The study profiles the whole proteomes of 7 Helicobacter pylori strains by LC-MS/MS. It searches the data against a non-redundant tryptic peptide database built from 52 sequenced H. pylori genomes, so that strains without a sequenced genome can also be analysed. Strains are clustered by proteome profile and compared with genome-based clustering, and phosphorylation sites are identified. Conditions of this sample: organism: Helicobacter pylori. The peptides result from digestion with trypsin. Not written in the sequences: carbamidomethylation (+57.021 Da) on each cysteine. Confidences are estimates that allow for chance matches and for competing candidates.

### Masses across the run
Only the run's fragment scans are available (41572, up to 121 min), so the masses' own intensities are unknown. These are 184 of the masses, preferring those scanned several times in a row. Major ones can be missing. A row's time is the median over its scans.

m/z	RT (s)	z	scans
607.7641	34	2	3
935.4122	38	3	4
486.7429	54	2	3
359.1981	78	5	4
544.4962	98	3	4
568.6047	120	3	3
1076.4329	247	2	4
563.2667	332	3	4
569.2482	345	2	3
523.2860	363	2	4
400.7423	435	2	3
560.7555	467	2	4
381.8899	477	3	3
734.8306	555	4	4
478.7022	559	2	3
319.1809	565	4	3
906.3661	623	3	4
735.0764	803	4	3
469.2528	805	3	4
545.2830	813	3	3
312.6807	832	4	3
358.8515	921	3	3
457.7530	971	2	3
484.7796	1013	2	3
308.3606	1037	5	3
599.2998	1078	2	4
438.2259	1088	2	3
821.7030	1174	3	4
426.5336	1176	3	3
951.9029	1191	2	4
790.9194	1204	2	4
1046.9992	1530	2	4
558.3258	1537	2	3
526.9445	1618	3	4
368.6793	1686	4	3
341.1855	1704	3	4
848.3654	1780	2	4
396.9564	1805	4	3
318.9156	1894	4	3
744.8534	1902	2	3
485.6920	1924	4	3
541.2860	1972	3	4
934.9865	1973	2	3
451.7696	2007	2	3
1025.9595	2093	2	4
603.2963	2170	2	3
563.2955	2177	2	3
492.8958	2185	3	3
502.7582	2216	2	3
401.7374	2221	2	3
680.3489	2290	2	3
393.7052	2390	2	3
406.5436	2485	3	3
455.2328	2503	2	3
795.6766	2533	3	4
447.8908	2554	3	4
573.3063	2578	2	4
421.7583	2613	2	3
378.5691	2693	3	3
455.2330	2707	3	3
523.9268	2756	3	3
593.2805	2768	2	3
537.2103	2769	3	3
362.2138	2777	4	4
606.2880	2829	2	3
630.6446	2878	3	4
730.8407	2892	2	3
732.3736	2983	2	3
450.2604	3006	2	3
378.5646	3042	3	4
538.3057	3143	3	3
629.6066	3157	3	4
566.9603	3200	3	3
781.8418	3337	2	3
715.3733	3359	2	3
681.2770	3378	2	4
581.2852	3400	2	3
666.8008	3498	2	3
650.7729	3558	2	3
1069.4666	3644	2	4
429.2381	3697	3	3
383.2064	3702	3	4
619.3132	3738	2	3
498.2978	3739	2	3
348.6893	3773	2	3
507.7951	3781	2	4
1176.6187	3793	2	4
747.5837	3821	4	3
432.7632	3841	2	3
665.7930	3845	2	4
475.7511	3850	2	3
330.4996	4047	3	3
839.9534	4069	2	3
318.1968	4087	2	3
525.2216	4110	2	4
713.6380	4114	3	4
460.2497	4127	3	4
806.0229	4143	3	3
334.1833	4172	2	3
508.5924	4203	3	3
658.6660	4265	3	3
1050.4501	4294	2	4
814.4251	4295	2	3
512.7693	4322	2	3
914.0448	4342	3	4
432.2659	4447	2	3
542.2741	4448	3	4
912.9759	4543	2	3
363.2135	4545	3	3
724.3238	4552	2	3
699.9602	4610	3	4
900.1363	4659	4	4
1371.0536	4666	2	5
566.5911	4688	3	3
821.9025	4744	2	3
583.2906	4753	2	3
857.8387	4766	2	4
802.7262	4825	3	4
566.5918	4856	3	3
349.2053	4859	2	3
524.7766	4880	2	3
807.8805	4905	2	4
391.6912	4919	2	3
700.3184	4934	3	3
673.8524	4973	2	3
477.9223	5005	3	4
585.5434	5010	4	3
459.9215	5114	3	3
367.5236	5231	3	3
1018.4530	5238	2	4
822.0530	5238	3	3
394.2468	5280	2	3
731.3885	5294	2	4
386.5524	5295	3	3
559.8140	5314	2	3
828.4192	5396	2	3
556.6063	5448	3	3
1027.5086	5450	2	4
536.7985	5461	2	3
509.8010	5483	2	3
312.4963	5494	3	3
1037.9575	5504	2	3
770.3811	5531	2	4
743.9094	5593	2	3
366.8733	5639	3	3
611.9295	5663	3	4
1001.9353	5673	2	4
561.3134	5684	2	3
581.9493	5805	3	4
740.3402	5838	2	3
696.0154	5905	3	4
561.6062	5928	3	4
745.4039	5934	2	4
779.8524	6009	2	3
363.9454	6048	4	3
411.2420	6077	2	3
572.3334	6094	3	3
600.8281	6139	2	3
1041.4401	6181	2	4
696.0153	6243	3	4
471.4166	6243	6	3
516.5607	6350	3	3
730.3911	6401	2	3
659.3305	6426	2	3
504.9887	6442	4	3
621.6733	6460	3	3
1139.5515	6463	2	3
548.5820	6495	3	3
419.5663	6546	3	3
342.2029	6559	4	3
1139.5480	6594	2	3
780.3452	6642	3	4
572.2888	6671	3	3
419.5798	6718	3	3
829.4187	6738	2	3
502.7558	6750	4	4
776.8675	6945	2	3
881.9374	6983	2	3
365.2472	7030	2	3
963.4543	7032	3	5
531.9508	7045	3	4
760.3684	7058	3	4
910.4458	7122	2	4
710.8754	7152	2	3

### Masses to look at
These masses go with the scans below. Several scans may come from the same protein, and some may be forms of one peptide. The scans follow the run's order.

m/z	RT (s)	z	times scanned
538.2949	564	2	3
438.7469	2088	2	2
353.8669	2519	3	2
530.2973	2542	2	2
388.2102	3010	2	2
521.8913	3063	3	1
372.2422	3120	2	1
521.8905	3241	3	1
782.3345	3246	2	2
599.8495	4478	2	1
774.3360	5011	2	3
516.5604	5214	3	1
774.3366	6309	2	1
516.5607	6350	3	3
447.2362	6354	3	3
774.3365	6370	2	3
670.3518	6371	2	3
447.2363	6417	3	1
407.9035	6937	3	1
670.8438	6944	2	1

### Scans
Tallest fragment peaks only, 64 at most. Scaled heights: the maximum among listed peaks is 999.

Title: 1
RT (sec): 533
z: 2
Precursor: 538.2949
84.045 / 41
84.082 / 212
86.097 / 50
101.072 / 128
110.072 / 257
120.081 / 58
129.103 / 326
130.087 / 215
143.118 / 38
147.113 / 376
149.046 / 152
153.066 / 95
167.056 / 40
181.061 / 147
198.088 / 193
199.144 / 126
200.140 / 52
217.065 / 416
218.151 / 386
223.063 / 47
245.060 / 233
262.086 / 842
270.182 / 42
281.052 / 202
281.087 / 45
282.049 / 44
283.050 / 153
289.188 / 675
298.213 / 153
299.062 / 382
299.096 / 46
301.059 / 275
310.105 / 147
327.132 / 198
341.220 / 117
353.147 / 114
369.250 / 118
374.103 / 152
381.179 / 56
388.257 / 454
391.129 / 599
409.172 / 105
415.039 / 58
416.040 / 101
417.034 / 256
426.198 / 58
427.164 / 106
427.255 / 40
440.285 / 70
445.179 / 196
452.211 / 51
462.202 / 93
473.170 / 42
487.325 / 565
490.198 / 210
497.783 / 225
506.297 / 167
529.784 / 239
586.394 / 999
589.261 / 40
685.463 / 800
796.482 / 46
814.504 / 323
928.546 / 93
Candidate peptides:
1) M[Oxidation]NEVVVVAAK (confidence 99%)
Assigned peaks: 84.045 (imm(E-H2O)), 84.082 (imm(K-NH3)), 129.103 (y1-H2O), 130.087 (y1-NH3), 147.113 (y1), 198.088 (b2-CH4SO), 199.144 (internal-VV), 200.140 (y2-H2O), 218.151 (y2), 245.060 (b2-NH3), 262.086 (b2), 270.182 (internal-VVA), 289.188 (y3), 298.213 (internal-VVV), 327.132 (b3-CH4SO), 341.220 (internal-VVAA), 369.250 (internal-VVVA), 374.103 (b3-NH3), 388.257 (y4), 391.129 (b3), 426.198 (b4-CH4SO), 427.255 (internal-EVVV), 462.202 (a4), 473.170 (b4-NH3), 487.325 (y5), 490.198 (b4), 506.297 (precursor-CH4SO²⁺), 529.784 (precursor-NH3²⁺), 586.394 (y6), 589.261 (b5), 685.463 (y7), 814.504 (y8), 928.546 (y9)

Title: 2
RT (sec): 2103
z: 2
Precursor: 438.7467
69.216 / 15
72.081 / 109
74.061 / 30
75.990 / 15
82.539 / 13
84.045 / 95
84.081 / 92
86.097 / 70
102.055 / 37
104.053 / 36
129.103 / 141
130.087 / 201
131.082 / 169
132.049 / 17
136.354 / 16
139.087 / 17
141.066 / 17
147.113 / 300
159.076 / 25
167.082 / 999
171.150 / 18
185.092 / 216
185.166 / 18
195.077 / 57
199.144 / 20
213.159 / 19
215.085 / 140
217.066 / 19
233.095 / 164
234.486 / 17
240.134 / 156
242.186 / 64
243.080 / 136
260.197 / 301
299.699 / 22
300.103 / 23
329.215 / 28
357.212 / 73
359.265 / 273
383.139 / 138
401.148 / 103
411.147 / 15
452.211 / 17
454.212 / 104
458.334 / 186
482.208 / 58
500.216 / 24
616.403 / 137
Candidate peptides:
1) EMGTVVLK (confidence 99%)
Assigned peaks: 72.081 (imm(V)), 74.061 (imm(T)), 84.045 (imm(E-H2O)), 84.081 (imm(K-NH3)), 86.097 (imm(L/I)), 102.055 (a1), 104.053 (imm(M)), 129.103 (y1-H2O), 130.087 (y1-NH3), 131.082 (internal-GT-CO), 141.066 (internal-GT-H2O), 147.113 (y1), 159.076 (internal-GT), 171.150 (internal-VV-CO), 185.166 (internal-VL-CO), 199.144 (internal-VV), 213.159 (internal-VL), 233.095 (a2), 242.186 (y2-H2O), 243.080 (b2-H2O), 260.197 (y2), 299.699 (y6-H2O²⁺), 300.103 (b3-H2O), 357.212 (internal-GTVV), 359.265 (y3), 401.148 (b4-H2O), 458.334 (y4), 500.216 (b5-H2O), 616.403 (y6)

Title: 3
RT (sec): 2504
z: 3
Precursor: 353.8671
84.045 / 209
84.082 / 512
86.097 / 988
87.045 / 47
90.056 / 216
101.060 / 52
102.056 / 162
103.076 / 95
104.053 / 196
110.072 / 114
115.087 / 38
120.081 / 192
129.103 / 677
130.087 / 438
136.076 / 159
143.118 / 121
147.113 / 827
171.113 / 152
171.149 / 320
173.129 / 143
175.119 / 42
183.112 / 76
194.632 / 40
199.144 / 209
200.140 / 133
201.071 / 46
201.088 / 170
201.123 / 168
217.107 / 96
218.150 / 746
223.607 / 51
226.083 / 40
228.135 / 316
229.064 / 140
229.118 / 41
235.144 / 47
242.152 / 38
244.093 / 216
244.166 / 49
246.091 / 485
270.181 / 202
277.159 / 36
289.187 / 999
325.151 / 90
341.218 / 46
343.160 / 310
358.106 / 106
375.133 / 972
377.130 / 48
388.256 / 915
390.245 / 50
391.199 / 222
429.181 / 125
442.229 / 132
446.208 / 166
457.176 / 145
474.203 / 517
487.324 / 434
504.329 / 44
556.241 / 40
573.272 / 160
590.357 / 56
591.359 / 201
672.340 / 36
Relative to scan 1, the neutral mass is about 16.00 Da lighter. Recurring here: that scan's y1, y2, y3, y4 and y5. Shifted by that mass: scan 1's b2 to 246.091, b3 to 375.133, b4 to 474.203, b5 to 573.272.
Candidate peptides:
1) MNEVVVVAAK (confidence 99%)
Assigned peaks: 84.045 (imm(E-H2O)), 84.082 (imm(K-NH3)), 102.056 (imm(E)), 104.053 (imm(M)), 129.103 (y1-H2O), 130.087 (y1-NH3), 143.118 (internal-VA-CO), 147.113 (y1), 171.113 (internal-VA), 171.149 (internal-VV-CO), 194.632 (y4²⁺), 199.144 (internal-VV), 200.140 (y2-H2O), 201.123 (y2-NH3), 218.150 (y2), 226.083 (internal-NE-H2O), 229.064 (b2-NH3), 229.118 (internal-EV), 242.152 (internal-VAA), 244.093 (internal-NE), 244.166 (y5²⁺), 246.091 (b2), 270.181 (internal-VVA), 289.187 (y3), 325.151 (internal-NEV-H2O), 341.218 (internal-VVAA), 343.160 (internal-NEV), 358.106 (b3-NH3), 375.133 (b3), 388.256 (y4), 442.229 (internal-NEVV), 446.208 (a4), 457.176 (b4-NH3), 474.203 (b4), 487.324 (y5), 556.241 (b5-NH3), 573.272 (b5), 672.340 (b6)

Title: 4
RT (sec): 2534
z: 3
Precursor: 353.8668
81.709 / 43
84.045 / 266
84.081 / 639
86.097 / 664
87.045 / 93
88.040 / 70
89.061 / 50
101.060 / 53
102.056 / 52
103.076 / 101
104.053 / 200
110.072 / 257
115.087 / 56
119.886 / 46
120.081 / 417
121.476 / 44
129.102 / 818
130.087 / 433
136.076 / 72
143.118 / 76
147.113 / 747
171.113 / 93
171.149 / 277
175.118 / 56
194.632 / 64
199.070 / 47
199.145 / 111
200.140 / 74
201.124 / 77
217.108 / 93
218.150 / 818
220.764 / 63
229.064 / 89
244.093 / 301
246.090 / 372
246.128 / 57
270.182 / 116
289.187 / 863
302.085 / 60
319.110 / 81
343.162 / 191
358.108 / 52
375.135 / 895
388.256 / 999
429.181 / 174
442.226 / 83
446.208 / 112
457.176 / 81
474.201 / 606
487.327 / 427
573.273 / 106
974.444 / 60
Same precursor as scan 3. Shared peaks include scan 3's b4, b5, y1, y2, y3, y4, y4²⁺ and y5.
Candidate peptides:
1) MNEVVVVAAK (confidence 99%)
Assigned peaks: 84.045 (imm(E-H2O)), 84.081 (imm(K-NH3)), 102.056 (imm(E)), 104.053 (imm(M)), 129.102 (y1-H2O), 130.087 (y1-NH3), 143.118 (internal-VA-CO), 147.113 (y1), 171.113 (internal-VA), 171.149 (internal-VV-CO), 194.632 (y4²⁺), 199.145 (internal-VV), 200.140 (y2-H2O), 201.124 (y2-NH3), 218.150 (y2), 229.064 (b2-NH3), 244.093 (internal-NE), 246.090 (b2), 270.182 (internal-VVA), 289.187 (y3), 343.162 (internal-NEV), 358.108 (b3-NH3), 375.135 (b3), 388.256 (y4), 446.208 (a4), 457.176 (b4-NH3), 474.201 (b4), 487.327 (y5), 573.273 (b5)

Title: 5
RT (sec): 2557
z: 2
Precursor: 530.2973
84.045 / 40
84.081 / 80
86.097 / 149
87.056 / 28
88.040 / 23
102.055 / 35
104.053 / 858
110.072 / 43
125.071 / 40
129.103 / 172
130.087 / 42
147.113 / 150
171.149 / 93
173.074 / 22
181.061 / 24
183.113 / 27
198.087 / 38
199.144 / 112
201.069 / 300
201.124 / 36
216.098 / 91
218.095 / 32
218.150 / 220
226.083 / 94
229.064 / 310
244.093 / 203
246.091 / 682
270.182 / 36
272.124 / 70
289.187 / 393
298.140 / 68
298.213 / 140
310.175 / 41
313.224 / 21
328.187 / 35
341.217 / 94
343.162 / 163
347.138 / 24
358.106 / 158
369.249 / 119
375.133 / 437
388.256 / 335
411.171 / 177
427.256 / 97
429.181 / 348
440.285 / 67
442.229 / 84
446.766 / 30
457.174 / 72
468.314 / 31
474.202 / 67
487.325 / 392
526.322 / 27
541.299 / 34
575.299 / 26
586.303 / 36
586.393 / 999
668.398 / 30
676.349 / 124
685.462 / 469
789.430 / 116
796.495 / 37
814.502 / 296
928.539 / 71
Same neutral mass as scan 3, at another charge. Recurring here: that scan's b2, b3, b4, y1, y2, y3, y4 and y5.
Candidate peptides:
1) MNEVVVVAAK (confidence 99%)
Assigned peaks: 84.045 (imm(E-H2O)), 84.081 (imm(K-NH3)), 87.056 (imm(N)), 102.055 (imm(E)), 104.053 (imm(M)), 129.103 (y1-H2O), 130.087 (y1-NH3), 147.113 (y1), 171.149 (internal-VV-CO), 199.144 (internal-VV), 201.124 (y2-NH3), 216.098 (internal-NE-CO), 218.095 (a2), 218.150 (y2), 226.083 (internal-NE-H2O), 229.064 (b2-NH3), 244.093 (internal-NE), 246.091 (b2), 270.182 (internal-VVA), 289.187 (y3), 298.213 (internal-VVV), 310.175 (internal-EVV-H2O), 328.187 (internal-EVV), 341.217 (internal-VVAA), 343.162 (internal-NEV), 347.138 (a3), 358.106 (b3-NH3), 369.249 (internal-VVVA), 375.133 (b3), 388.256 (y4), 427.256 (internal-EVVV), 442.229 (internal-NEVV), 457.174 (b4-NH3), 474.202 (b4), 487.325 (y5), 586.393 (y6), 685.462 (y7), 796.495 (y8-H2O), 814.502 (y8), 928.539 (y9)

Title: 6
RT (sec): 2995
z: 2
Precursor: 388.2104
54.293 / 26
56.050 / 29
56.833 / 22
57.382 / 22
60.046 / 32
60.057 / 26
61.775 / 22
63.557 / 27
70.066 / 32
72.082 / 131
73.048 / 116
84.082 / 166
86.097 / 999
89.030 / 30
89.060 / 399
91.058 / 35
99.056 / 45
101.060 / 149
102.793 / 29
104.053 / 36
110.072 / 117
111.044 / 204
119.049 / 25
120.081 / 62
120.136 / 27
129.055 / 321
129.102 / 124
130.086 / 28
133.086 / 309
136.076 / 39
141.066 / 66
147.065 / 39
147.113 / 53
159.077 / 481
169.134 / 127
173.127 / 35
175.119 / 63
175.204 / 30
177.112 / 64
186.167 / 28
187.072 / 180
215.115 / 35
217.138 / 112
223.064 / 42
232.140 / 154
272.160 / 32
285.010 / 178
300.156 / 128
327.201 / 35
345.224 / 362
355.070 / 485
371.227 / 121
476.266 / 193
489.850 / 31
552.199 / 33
Candidate peptides:
1) DAIMLGR (confidence 70%)
2) DALMIGR (confidence 25%)
I/L variants: identical fragment masses.
Assigned peaks under the best match: 86.097 (imm(L/I)), 104.053 (imm(M)), 159.077 (a2), 175.119 (y1), 187.072 (b2), 215.115 (y2-NH3), 232.140 (y2), 272.160 (a3), 300.156 (b3), 345.224 (y3), 476.266 (y4)

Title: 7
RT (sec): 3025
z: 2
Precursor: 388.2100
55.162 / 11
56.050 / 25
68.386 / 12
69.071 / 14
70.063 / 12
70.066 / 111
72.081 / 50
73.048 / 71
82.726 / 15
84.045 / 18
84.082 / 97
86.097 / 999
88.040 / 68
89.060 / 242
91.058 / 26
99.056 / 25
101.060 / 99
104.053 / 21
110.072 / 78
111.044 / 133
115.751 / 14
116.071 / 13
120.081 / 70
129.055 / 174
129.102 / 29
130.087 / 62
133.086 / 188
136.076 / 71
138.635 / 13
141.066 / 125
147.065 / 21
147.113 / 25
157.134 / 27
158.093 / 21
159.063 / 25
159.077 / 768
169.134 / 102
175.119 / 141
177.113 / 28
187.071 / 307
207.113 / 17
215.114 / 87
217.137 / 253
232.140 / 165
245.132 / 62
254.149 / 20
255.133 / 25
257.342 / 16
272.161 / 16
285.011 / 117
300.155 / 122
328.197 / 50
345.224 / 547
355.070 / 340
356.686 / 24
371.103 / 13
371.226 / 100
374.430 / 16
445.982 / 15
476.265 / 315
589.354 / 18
Candidate peptides:
1) DAIMLGR (confidence 70%)
2) DALMIGR (confidence 25%)
I/L variants: identical fragment masses.
Assigned peaks under the best match: 86.097 (imm(L/I)), 88.040 (a1), 104.053 (imm(M)), 158.093 (y1-NH3), 159.077 (a2), 175.119 (y1), 187.071 (b2), 215.114 (y2-NH3), 217.137 (internal-IM-CO), 232.140 (y2), 245.132 (internal-IM), 272.161 (a3), 300.155 (b3), 328.197 (y3-NH3), 345.224 (y3), 476.265 (y4), 589.354 (y5)

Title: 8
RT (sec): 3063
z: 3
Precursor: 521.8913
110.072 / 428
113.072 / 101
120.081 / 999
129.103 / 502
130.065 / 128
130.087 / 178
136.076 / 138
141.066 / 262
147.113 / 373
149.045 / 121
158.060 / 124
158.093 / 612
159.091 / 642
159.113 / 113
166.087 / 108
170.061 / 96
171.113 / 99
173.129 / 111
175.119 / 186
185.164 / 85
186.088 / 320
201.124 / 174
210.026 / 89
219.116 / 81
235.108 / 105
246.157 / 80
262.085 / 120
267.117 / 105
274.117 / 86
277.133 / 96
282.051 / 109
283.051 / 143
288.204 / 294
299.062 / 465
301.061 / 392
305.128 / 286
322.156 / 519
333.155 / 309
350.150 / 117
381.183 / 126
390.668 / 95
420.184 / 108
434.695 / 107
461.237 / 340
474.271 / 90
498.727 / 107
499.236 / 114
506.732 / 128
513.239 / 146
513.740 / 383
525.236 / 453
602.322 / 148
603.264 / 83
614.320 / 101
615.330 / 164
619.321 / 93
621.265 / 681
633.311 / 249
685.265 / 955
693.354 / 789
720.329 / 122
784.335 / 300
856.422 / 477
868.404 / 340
Candidate peptides:
1) NAFSVNM[Oxidation]VCGSSM[Oxidation]K (confidence 99%)
Assigned peaks: 120.081 (imm(F)), 129.103 (y1-H2O), 130.087 (y1-NH3), 147.113 (y1), 158.093 (a2), 186.088 (b2), 333.155 (b3), 381.183 (y3), 420.184 (b4), 461.237 (y5-CH4SO), 525.236 (y5), 621.265 (y6-CH4SO), 633.311 (b6), 685.265 (y6), 784.335 (y7)

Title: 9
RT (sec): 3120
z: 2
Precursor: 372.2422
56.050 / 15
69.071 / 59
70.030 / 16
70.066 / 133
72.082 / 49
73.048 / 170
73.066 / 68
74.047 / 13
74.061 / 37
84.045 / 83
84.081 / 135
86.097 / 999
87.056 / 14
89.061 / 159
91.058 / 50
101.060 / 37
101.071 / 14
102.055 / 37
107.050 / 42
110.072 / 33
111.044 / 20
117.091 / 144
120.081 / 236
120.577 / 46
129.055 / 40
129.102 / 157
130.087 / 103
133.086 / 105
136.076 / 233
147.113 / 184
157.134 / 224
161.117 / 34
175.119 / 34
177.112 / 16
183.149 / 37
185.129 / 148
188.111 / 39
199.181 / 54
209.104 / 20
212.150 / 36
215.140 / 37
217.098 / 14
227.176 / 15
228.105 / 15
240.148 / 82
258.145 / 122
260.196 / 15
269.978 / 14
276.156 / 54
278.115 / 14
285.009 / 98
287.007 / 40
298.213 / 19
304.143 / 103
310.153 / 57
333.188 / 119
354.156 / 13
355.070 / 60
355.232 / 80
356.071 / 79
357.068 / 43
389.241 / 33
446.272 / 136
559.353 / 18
Candidate peptides:
1) IAIITGR (confidence 25%)
Assigned peaks: 74.061 (imm(T)), 86.097 (imm(L/I)), 157.134 (a2), 175.119 (y1), 185.129 (b2), 298.213 (b3), 333.188 (y3), 446.272 (y4), 559.353 (y5)

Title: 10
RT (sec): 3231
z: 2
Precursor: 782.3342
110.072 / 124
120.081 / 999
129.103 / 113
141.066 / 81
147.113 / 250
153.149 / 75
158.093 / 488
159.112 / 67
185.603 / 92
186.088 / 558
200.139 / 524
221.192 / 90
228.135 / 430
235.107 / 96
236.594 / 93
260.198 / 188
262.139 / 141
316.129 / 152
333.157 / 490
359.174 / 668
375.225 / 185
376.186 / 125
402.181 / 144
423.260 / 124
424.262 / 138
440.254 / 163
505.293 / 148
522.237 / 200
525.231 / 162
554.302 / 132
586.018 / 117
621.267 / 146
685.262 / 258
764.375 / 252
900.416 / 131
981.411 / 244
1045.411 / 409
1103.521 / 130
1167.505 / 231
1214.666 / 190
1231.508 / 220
The same neutral mass as scan 8, at another charge, but 3 min later. The peaks in common include that scan's b2, b3, y1, y5 and y6.
Candidate peptides:
1) NAFSVNM[Oxidation]VCGSSM[Oxidation]K (confidence 90%)
Assigned peaks: 120.081 (imm(F)), 129.103 (y1-H2O), 147.113 (y1), 158.093 (a2), 186.088 (b2), 235.107 (internal-FS), 316.129 (b3-NH3), 333.157 (b3), 402.181 (b4-H2O), 525.231 (y5), 621.267 (y6-CH4SO), 685.262 (y6), 981.411 (y9-CH4SO), 1045.411 (y9), 1231.508 (y11)

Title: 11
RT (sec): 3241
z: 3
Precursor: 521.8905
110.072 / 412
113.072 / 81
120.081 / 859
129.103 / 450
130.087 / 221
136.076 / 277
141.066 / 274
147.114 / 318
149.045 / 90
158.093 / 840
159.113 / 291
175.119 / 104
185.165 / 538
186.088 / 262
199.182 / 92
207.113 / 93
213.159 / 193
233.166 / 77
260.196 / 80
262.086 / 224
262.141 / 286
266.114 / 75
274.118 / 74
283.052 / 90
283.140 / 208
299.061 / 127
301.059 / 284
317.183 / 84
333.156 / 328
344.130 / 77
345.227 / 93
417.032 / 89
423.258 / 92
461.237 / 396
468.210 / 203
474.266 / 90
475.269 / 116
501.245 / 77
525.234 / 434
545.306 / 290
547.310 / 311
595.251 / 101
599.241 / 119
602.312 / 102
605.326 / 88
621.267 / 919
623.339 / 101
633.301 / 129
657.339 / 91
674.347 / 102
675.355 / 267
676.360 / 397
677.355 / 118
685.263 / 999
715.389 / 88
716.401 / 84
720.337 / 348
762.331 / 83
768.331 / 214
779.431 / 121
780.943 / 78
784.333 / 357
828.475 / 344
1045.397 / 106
The same precursor as scan 8, but 3 min later. The peaks in common include scan 8's b2, b3, b6, y1, y5, y6 and y7.
Candidate peptides:
1) NAFSVNM[Oxidation]VCGSSM[Oxidation]K (confidence 99%)
Assigned peaks: 120.081 (imm(F)), 129.103 (y1-H2O), 130.087 (y1-NH3), 147.114 (y1), 158.093 (a2), 186.088 (b2), 317.183 (y3-CH4SO), 333.156 (b3), 461.237 (y5-CH4SO), 468.210 (y4), 501.245 (b5-H2O), 525.234 (y5), 621.267 (y6-CH4SO), 633.301 (b6), 685.263 (y6), 720.337 (y7-CH4SO), 762.331 (b7-H2O), 784.333 (y7), 1045.397 (y9)

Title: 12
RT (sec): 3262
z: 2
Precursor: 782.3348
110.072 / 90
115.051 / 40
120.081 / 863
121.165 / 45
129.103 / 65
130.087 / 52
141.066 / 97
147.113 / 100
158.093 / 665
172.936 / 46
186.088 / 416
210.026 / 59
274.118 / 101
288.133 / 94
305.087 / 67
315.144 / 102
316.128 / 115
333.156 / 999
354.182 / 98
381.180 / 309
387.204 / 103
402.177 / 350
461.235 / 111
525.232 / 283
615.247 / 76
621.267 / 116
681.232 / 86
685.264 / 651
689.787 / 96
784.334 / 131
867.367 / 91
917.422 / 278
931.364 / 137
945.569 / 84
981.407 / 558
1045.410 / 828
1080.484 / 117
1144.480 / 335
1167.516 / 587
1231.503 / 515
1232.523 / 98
The same precursor as scan 10. Recurring here: scan 10's b2, b3, y1, y5, y6, y9 and y11.
Candidate peptides:
1) NAFSVNM[Oxidation]VCGSSM[Oxidation]K (confidence 99%)
Assigned peaks: 120.081 (imm(F)), 129.103 (y1-H2O), 130.087 (y1-NH3), 147.113 (y1), 158.093 (a2), 186.088 (b2), 315.144 (b3-H2O), 316.128 (b3-NH3), 333.156 (b3), 381.180 (y3), 402.177 (b4-H2O), 461.235 (y5-CH4SO), 525.232 (y5), 621.267 (y6-CH4SO), 685.264 (y6), 689.787 (y12²⁺), 784.334 (y7), 867.367 (y8-CH4SO), 931.364 (y8), 981.407 (y9-CH4SO), 1045.410 (y9), 1080.484 (y10-CH4SO), 1144.480 (y10), 1167.516 (y11-CH4SO), 1231.503 (y11)

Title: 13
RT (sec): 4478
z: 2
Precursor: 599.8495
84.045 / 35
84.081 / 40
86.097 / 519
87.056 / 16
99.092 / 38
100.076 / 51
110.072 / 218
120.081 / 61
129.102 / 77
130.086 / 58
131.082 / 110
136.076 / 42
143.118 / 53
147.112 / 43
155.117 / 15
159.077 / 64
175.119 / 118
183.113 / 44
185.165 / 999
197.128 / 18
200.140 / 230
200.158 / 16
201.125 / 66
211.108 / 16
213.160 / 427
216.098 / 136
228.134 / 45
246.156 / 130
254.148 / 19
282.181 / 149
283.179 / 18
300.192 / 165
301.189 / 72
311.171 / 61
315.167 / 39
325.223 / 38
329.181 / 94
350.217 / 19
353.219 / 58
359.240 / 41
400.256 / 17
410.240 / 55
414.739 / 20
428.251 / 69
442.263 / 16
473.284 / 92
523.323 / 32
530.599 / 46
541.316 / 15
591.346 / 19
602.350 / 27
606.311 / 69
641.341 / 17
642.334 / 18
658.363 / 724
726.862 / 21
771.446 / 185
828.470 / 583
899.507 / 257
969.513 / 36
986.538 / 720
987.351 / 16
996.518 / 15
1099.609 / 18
Candidate peptides:
1) VLSAGLGQNIAR (confidence 99%)
Assigned peaks: 84.045 (imm(Q-NH3)), 86.097 (imm(L/I)), 87.056 (imm(N)), 131.082 (internal-SA-CO), 159.077 (internal-SA), 175.119 (y1), 183.113 (internal-LS-H2O), 185.165 (a2), 200.140 (internal-NI-CO), 201.125 (internal-LS), 213.160 (b2), 216.098 (internal-SAG), 228.134 (internal-NI), 246.156 (y2), 282.181 (b3-H2O), 300.192 (b3), 329.181 (internal-LSAG), 353.219 (b4-H2O), 359.240 (y3), 400.256 (a5), 410.240 (b5-H2O), 414.739 (y8²⁺), 428.251 (b5), 473.284 (y4), 523.323 (b6-H2O), 641.341 (y6-NH3), 658.363 (y6), 771.446 (y7), 828.470 (y8), 899.507 (y9), 969.513 (y10-NH3), 986.538 (y10)

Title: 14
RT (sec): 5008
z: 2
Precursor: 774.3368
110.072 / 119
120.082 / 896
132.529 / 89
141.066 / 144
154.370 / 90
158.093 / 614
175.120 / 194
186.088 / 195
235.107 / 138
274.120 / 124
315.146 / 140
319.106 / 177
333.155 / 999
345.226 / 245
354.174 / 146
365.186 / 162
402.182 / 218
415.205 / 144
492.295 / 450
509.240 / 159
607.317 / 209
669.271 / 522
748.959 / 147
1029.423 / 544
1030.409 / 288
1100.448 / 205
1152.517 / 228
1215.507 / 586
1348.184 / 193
Relative to scan 11, this peptide measures about 15.99 Da lighter. Shared peaks include that scan's b2 and b3. Shifted by that mass: that scan's y5 to 509.240, y6 to 669.271, y9 to 1029.423.
Candidate peptides:
1) NAFSVNM[Oxidation]VCGSSMK (confidence 90%)
Assigned peaks: 120.082 (imm(F)), 158.093 (a2), 186.088 (b2), 235.107 (internal-FS), 315.146 (b3-H2O), 333.155 (b3), 365.186 (y3), 402.182 (b4-H2O), 509.240 (y5), 669.271 (y6), 1029.423 (y9)

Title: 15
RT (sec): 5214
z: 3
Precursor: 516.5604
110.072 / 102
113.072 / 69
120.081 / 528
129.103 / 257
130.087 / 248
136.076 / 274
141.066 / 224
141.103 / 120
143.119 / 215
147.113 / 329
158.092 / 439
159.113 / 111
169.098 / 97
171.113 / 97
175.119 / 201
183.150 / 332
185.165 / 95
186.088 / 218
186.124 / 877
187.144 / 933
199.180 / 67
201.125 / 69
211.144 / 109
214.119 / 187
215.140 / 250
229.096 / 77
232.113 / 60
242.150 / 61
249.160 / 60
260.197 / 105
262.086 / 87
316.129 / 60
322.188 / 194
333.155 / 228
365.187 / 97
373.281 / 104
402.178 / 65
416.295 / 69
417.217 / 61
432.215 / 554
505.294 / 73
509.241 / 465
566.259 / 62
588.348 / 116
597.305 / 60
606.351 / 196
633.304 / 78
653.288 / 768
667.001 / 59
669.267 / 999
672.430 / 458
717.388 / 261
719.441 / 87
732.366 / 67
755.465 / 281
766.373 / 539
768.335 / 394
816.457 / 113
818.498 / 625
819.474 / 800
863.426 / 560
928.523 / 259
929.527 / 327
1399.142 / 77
Same neutral mass as scan 14, at another charge, but 3 min later. Recurring here: that scan's b2, b3, y3, y5 and y6.
Candidate peptides:
1) NAFSVNM[Oxidation]VCGSSMK (confidence 99%)
Assigned peaks: 120.081 (imm(F)), 129.103 (y1-H2O), 130.087 (y1-NH3), 147.113 (y1), 158.092 (a2), 186.088 (b2), 316.129 (b3-NH3), 333.155 (b3), 365.187 (y3), 402.178 (b4-H2O), 509.241 (y5), 633.304 (b6), 669.267 (y6), 768.335 (y7)

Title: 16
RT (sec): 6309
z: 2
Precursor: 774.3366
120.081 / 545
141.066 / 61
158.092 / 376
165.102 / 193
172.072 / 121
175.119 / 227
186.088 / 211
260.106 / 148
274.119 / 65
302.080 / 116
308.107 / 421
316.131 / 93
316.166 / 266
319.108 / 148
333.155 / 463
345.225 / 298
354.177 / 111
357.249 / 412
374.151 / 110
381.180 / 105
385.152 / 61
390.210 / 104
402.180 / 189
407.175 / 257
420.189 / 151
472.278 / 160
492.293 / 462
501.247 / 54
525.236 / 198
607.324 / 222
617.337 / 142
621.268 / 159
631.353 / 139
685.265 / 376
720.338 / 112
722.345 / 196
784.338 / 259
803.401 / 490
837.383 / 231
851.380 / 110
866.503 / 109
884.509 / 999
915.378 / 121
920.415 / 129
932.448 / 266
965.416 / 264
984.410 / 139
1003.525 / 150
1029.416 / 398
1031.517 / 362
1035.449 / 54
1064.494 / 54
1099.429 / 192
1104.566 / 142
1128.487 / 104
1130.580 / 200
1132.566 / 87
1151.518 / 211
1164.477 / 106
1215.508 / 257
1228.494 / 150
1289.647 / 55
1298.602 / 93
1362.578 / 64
The same precursor as scan 14, but 22 min later. A modification may sit on another residue here, which would move the fragments between the two sites. The peaks in common include that scan's b2, b3 and y9.
Candidate peptides:
1) NAFSVNMVCGSSM[Oxidation]K (confidence 99%)
Assigned peaks: 120.081 (imm(F)), 158.092 (a2), 186.088 (b2), 316.131 (b3-NH3), 333.155 (b3), 381.180 (y3), 402.180 (b4-H2O), 420.189 (b4), 501.247 (b5-H2O), 525.236 (y5), 621.268 (y6-CH4SO), 685.265 (y6), 720.338 (y7-CH4SO), 784.338 (y7), 851.380 (y8-CH4SO), 915.378 (y8), 965.416 (y9-CH4SO), 1029.416 (y9), 1064.494 (y10-CH4SO), 1128.487 (y10), 1151.518 (y11-CH4SO), 1215.508 (y11), 1362.578 (y12)
Probably mixed in: GNM[Oxidation]EDM[Oxidation]DDDFGLR/2 at m/z 773.79, with 172.072 (b2), 175.119 (y1), 319.108 (b3), 345.225 (y3), 492.293 (y4), 607.324 (y5), 722.345 (y6), 984.410 (y8)

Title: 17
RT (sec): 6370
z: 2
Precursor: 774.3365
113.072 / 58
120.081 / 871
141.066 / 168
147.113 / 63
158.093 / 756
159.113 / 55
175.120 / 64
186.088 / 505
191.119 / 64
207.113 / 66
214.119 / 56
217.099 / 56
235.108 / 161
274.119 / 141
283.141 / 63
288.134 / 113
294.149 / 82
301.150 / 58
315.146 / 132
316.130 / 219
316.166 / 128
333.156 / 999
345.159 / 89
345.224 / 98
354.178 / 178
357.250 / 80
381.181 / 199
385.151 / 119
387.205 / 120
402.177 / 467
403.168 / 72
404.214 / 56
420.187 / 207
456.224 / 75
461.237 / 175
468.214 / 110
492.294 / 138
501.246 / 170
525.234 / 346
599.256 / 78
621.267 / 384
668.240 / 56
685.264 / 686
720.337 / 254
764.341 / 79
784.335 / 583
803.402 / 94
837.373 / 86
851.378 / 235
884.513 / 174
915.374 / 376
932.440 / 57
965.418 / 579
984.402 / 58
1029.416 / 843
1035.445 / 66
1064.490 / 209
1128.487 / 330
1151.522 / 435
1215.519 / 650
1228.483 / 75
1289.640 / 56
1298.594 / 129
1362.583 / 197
The same precursor as scan 16. The peaks in common include scan 16's y5, y6, y7, y8, y9, y10, y11 and y12.
Candidate peptides:
1) NAFSVNMVCGSSM[Oxidation]K (confidence 99%)
Assigned peaks: 120.081 (imm(F)), 147.113 (y1), 158.093 (a2), 186.088 (b2), 207.113 (internal-FS-CO), 214.119 (internal-VN), 217.099 (internal-FS-H2O), 235.108 (internal-FS), 283.141 (internal-SVN-H2O), 294.149 (y2), 301.150 (internal-SVN), 315.146 (b3-H2O), 316.130 (b3-NH3), 333.156 (b3), 345.159 (internal-VNM), 381.181 (y3), 402.177 (b4-H2O), 404.214 (y4-CH4SO), 420.187 (b4), 461.237 (y5-CH4SO), 468.214 (y4), 501.246 (b5-H2O), 525.234 (y5), 599.256 (y11-H2O²⁺), 621.267 (y6-CH4SO), 668.240 (y6-NH3), 685.264 (y6), 720.337 (y7-CH4SO), 764.341 (b7), 784.335 (y7), 851.378 (y8-CH4SO), 915.374 (y8), 965.418 (y9-CH4SO), 1029.416 (y9), 1064.490 (y10-CH4SO), 1128.487 (y10), 1151.522 (y11-CH4SO), 1215.519 (y11), 1298.594 (y12-CH4SO), 1362.583 (y12)
Probably mixed in: GNM[Oxidation]EDM[Oxidation]DDDFGLR/2 at m/z 773.79, with 175.120 (y1), 345.224 (y3), 492.294 (y4), 837.373 (y7), 1228.483 (y10)

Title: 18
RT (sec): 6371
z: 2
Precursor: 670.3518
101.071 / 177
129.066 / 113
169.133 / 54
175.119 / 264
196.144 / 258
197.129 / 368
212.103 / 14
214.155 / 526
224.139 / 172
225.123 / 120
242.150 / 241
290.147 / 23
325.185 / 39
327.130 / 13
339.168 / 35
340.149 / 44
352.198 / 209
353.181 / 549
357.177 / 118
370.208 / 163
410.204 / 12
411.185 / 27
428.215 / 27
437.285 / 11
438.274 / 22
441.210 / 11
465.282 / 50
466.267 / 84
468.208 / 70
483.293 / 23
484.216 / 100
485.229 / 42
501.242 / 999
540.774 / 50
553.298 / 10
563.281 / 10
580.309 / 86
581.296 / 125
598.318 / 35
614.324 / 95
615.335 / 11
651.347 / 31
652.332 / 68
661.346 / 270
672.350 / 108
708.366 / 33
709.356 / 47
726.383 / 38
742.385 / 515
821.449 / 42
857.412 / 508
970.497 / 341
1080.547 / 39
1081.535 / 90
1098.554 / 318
Candidate peptides:
1) QIQLDAGIPNDR (confidence 99%)
Assigned peaks: 101.071 (a1), 129.066 (internal-AG), 175.119 (y1), 212.103 (internal-PN), 214.155 (a2), 224.139 (b2-H2O), 225.123 (b2-NH3), 242.150 (b2), 290.147 (y2), 325.185 (internal-IPN), 327.130 (internal-PND), 352.198 (b3-H2O), 353.181 (b3-NH3), 357.177 (internal-QLD), 370.208 (b3), 428.215 (internal-QLDA), 465.282 (b4-H2O), 466.267 (b4-NH3), 483.293 (b4), 484.216 (y4-NH3), 501.242 (y4), 540.774 (y10-H2O²⁺), 580.309 (b5-H2O), 581.296 (b5-NH3), 598.318 (b5), 614.324 (y5), 651.347 (b6-H2O), 652.332 (b6-NH3), 661.346 (precursor-H2O²⁺), 708.366 (b7-H2O), 709.356 (b7-NH3), 726.383 (b7), 742.385 (y7), 821.449 (b8-H2O), 857.412 (y8), 970.497 (y9), 1080.547 (y10-H2O), 1081.535 (y10-NH3), 1098.554 (y10)

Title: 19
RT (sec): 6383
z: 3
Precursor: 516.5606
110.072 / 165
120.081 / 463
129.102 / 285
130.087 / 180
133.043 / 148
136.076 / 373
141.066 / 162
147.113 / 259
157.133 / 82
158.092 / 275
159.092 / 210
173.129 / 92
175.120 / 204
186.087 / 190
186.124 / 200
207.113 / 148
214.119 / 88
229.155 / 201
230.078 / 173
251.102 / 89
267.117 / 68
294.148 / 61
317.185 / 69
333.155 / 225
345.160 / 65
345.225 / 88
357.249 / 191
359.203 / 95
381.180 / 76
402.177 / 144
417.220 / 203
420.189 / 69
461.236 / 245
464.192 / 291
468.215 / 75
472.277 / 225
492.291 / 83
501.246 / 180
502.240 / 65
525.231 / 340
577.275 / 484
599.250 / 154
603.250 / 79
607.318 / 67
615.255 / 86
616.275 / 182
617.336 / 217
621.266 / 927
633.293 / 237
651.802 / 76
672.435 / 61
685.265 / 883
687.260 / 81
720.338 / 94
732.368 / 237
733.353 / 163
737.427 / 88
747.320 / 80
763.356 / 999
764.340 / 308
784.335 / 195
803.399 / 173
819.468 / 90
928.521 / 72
The same precursor as scan 15, but 19 min later. A modification may sit on another residue here, which would move the fragments between the two sites. The peaks in common include that scan's b2, b3, b6 and y1.
Candidate peptides:
1) NAFSVNMVCGSSM[Oxidation]K (confidence 99%)
Assigned peaks: 120.081 (imm(F)), 129.102 (y1-H2O), 130.087 (y1-NH3), 133.043 (imm(C(cam))), 147.113 (y1), 158.092 (a2), 186.087 (b2), 294.148 (y2), 317.185 (y3-CH4SO), 333.155 (b3), 345.160 (internal-VNM), 381.180 (y3), 402.177 (b4-H2O), 420.189 (b4), 461.236 (y5-CH4SO), 468.215 (y4), 501.246 (b5-H2O), 525.231 (y5), 599.250 (y11-H2O²⁺), 616.275 (b6-NH3), 621.266 (y6-CH4SO), 633.293 (b6), 685.265 (y6), 720.338 (y7-CH4SO), 747.320 (b7-NH3), 764.340 (b7), 784.335 (y7)

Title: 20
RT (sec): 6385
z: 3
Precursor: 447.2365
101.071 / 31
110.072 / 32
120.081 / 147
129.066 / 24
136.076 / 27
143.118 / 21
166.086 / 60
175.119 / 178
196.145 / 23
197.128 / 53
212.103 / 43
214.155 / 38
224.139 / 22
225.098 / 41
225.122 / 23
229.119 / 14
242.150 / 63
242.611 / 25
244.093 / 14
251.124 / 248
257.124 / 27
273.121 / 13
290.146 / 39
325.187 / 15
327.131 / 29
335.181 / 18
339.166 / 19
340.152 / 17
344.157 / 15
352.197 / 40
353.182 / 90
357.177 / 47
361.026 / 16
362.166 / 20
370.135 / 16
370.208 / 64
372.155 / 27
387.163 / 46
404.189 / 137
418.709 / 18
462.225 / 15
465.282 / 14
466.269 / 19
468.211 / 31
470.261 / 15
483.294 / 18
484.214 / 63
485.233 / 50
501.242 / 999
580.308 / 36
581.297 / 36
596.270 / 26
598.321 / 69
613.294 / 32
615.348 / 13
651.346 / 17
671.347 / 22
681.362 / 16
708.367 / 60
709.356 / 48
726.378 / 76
Same neutral mass as scan 18, at another charge and at about the same time. Recurring here: that scan's b2, b3, b4, b5, b7, y1, y2 and y4.
Candidate peptides:
1) QIQLDAGIPNDR (confidence 99%)
Assigned peaks: 101.071 (a1), 129.066 (internal-AG), 175.119 (y1), 212.103 (internal-PN), 214.155 (a2), 224.139 (b2-H2O), 225.122 (b2-NH3), 229.119 (internal-LD), 242.150 (b2), 242.611 (y4-NH3²⁺), 244.093 (internal-DAG), 251.124 (y4²⁺), 273.121 (y2-NH3), 290.146 (y2), 325.187 (internal-IPN), 327.131 (internal-PND), 352.197 (b3-H2O), 353.182 (b3-NH3), 357.177 (internal-QLD), 370.208 (b3), 387.163 (y3-NH3), 404.189 (y3), 465.282 (b4-H2O), 466.269 (b4-NH3), 470.261 (internal-IQLD), 483.294 (b4), 484.214 (y4-NH3), 501.242 (y4), 580.308 (b5-H2O), 581.297 (b5-NH3), 598.321 (b5), 651.346 (b6-H2O), 671.347 (y6), 708.367 (b7-H2O), 709.356 (b7-NH3), 726.378 (b7)

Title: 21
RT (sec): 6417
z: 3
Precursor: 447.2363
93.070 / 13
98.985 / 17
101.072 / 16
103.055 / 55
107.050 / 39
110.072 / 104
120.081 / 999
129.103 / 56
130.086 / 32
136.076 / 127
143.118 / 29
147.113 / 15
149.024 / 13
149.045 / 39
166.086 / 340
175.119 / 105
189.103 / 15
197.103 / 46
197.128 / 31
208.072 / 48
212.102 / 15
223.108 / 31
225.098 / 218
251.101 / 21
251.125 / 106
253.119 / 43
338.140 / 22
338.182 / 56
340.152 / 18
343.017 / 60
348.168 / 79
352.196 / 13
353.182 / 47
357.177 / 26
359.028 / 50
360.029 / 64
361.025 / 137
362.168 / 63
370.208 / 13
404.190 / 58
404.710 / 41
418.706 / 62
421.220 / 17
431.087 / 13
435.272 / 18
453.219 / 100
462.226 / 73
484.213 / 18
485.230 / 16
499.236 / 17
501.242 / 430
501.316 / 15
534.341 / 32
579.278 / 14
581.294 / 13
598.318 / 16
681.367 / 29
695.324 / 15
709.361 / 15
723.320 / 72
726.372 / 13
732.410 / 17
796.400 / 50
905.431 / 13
The same precursor as scan 20. Shared peaks include scan 20's b3, b5, b7, y1, y3, y4 and y4²⁺.
Candidate peptides:
1) QIQLDAGIPNDR (confidence 99%)
Assigned peaks: 101.072 (a1), 175.119 (y1), 251.125 (y4²⁺), 352.196 (b3-H2O), 353.182 (b3-NH3), 370.208 (b3), 404.190 (y3), 484.213 (y4-NH3), 501.242 (y4), 581.294 (b5-NH3), 598.318 (b5), 726.372 (b7)

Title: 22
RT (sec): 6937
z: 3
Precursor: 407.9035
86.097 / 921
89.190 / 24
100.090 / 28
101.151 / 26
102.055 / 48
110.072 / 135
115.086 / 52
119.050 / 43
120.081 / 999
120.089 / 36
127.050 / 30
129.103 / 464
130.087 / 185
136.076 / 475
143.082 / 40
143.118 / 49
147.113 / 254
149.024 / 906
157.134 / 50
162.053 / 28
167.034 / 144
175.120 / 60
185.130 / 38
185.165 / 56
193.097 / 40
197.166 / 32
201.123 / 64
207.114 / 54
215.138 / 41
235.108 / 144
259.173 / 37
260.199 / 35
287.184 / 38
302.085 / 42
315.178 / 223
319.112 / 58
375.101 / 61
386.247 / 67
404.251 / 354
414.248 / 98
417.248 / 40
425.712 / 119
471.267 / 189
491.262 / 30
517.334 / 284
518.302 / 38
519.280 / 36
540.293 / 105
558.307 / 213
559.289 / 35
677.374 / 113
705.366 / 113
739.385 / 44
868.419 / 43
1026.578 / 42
Candidate peptides:
1) RSAVGSFLGSLK (confidence 99%)
Assigned peaks: 86.097 (imm(L/I)), 120.081 (imm(F)), 129.103 (y1-H2O), 130.087 (y1-NH3), 147.113 (y1), 201.123 (internal-SL), 207.114 (internal-SF-CO), 235.108 (internal-SF), 259.173 (y5²⁺), 260.199 (y2), 287.184 (a3), 315.178 (b3), 386.247 (y4-H2O), 404.251 (y4), 414.248 (b4), 471.267 (b5), 517.334 (y5), 540.293 (b6-H2O), 558.307 (b6), 677.374 (a7), 705.366 (b7)

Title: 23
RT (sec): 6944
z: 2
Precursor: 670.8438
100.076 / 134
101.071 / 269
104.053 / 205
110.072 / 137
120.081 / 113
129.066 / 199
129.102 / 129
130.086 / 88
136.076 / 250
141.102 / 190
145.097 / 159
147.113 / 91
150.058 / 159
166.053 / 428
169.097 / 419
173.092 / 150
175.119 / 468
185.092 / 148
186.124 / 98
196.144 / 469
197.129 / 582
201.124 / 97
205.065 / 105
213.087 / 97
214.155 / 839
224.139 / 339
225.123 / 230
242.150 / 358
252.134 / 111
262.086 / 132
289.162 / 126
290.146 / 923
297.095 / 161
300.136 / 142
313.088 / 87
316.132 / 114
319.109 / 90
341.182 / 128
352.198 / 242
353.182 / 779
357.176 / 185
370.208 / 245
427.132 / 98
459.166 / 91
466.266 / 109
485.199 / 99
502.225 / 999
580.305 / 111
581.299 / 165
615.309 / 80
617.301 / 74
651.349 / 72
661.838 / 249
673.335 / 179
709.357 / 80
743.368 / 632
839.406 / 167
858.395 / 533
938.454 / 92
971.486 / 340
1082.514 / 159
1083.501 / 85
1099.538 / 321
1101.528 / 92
Compared with scan 18, the neutral mass is about 0.98 Da heavier. The peaks in common include that scan's b2, b3, y1 and y2. Shifted by that mass: scan 18's y4 to 502.225, y5 to 615.309, y7 to 743.368, y8 to 858.395, y9 to 971.486.
Candidate peptides:
1) QIQLDAGIPN[Deamidated]DR (confidence 98%)
Assigned peaks: 101.071 (a1), 129.066 (internal-AG), 175.119 (y1), 185.092 (internal-PN[Deamidated]-CO), 213.087 (internal-PN[Deamidated]), 214.155 (a2), 224.139 (b2-H2O), 225.123 (b2-NH3), 242.150 (b2), 290.146 (y2), 352.198 (b3-H2O), 353.182 (b3-NH3), 357.176 (internal-QLD), 370.208 (b3), 466.266 (b4-NH3), 485.199 (y4-NH3), 502.225 (y4), 580.305 (b5-H2O), 581.299 (b5-NH3), 615.309 (y5), 651.349 (b6-H2O), 661.838 (precursor-H2O²⁺), 709.357 (b7-NH3), 743.368 (y7), 858.395 (y8), 971.486 (y9), 1082.514 (y10-NH3), 1099.538 (y10)

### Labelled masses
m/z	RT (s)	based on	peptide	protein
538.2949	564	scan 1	M[Oxidation]NEVVVVAAK	Acetyl-CoA C-acetyltransferase (A0ABD7CD11)
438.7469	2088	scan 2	EMGTVVLK	a variant or close relative of Acetyl-CoA C-acetyltransferase (A0ABD7CD11)
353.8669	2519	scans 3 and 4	MNEVVVVAAK	Acetyl-CoA C-acetyltransferase (A0ABD7CD11)
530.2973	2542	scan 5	MNEVVVVAAK	Acetyl-CoA C-acetyltransferase (A0ABD7CD11)
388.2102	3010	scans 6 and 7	DAIMLGR (I or L uncertain)	a variant or close relative of Acetyl-CoA C-acetyltransferase (A0ABD7CD11)
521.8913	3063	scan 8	NAFSVNM[Oxidation]VCGSSM[Oxidation]K	Acetyl-CoA C-acetyltransferase (A0ABD7CD11)
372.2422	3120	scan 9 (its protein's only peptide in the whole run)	IAIITGR (only a guess)	3-deoxy-D-manno-octulosonate 8-phosphate phosphatase KdsC (A0AAE5P0S6), if the peptide is right (rests on one peptide)
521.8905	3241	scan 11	NAFSVNM[Oxidation]VCGSSM[Oxidation]K	Acetyl-CoA C-acetyltransferase (A0ABD7CD11)
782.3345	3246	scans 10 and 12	NAFSVNM[Oxidation]VCGSSM[Oxidation]K	Acetyl-CoA C-acetyltransferase (A0ABD7CD11)
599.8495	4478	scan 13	VLSAGLGQNIAR	Acetyl-CoA C-acetyltransferase (A0ABD7CD11)
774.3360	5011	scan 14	NAFSVNM[Oxidation]VCGSSMK	Acetyl-CoA C-acetyltransferase (A0ABD7CD11)
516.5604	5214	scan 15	NAFSVNM[Oxidation]VCGSSMK	Acetyl-CoA C-acetyltransferase (A0ABD7CD11)
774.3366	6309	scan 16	NAFSVNMVCGSSM[Oxidation]K	Acetyl-CoA C-acetyltransferase (A0ABD7CD11)
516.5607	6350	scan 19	NAFSVNMVCGSSM[Oxidation]K	Acetyl-CoA C-acetyltransferase (A0ABD7CD11)
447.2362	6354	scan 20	QIQLDAGIPNDR	Acetyl-CoA C-acetyltransferase (A0ABD7CD11)
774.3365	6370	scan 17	NAFSVNMVCGSSM[Oxidation]K	Acetyl-CoA C-acetyltransferase (A0ABD7CD11)
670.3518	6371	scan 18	QIQLDAGIPNDR	Acetyl-CoA C-acetyltransferase (A0ABD7CD11)
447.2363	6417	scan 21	QIQLDAGIPNDR	Acetyl-CoA C-acetyltransferase (A0ABD7CD11)
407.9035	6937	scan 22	RSAVGSFLGSLK	Acetyl-CoA C-acetyltransferase (A0ABD7CD11)
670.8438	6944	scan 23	QIQLDAGIPN[Deamidated]DR	Acetyl-CoA C-acetyltransferase (A0ABD7CD11)

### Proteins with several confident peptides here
- Scans 1, 2, 3, 4, 5, 6, 7, 8, 10, 11, 12, 13, 14, 15, 16, 17, 18, 19, 20, 21, 22 and 23: 7 peptides of Acetyl-CoA C-acetyltransferase (HGK51_03365, A0ABD7CD11) or of its close relatives.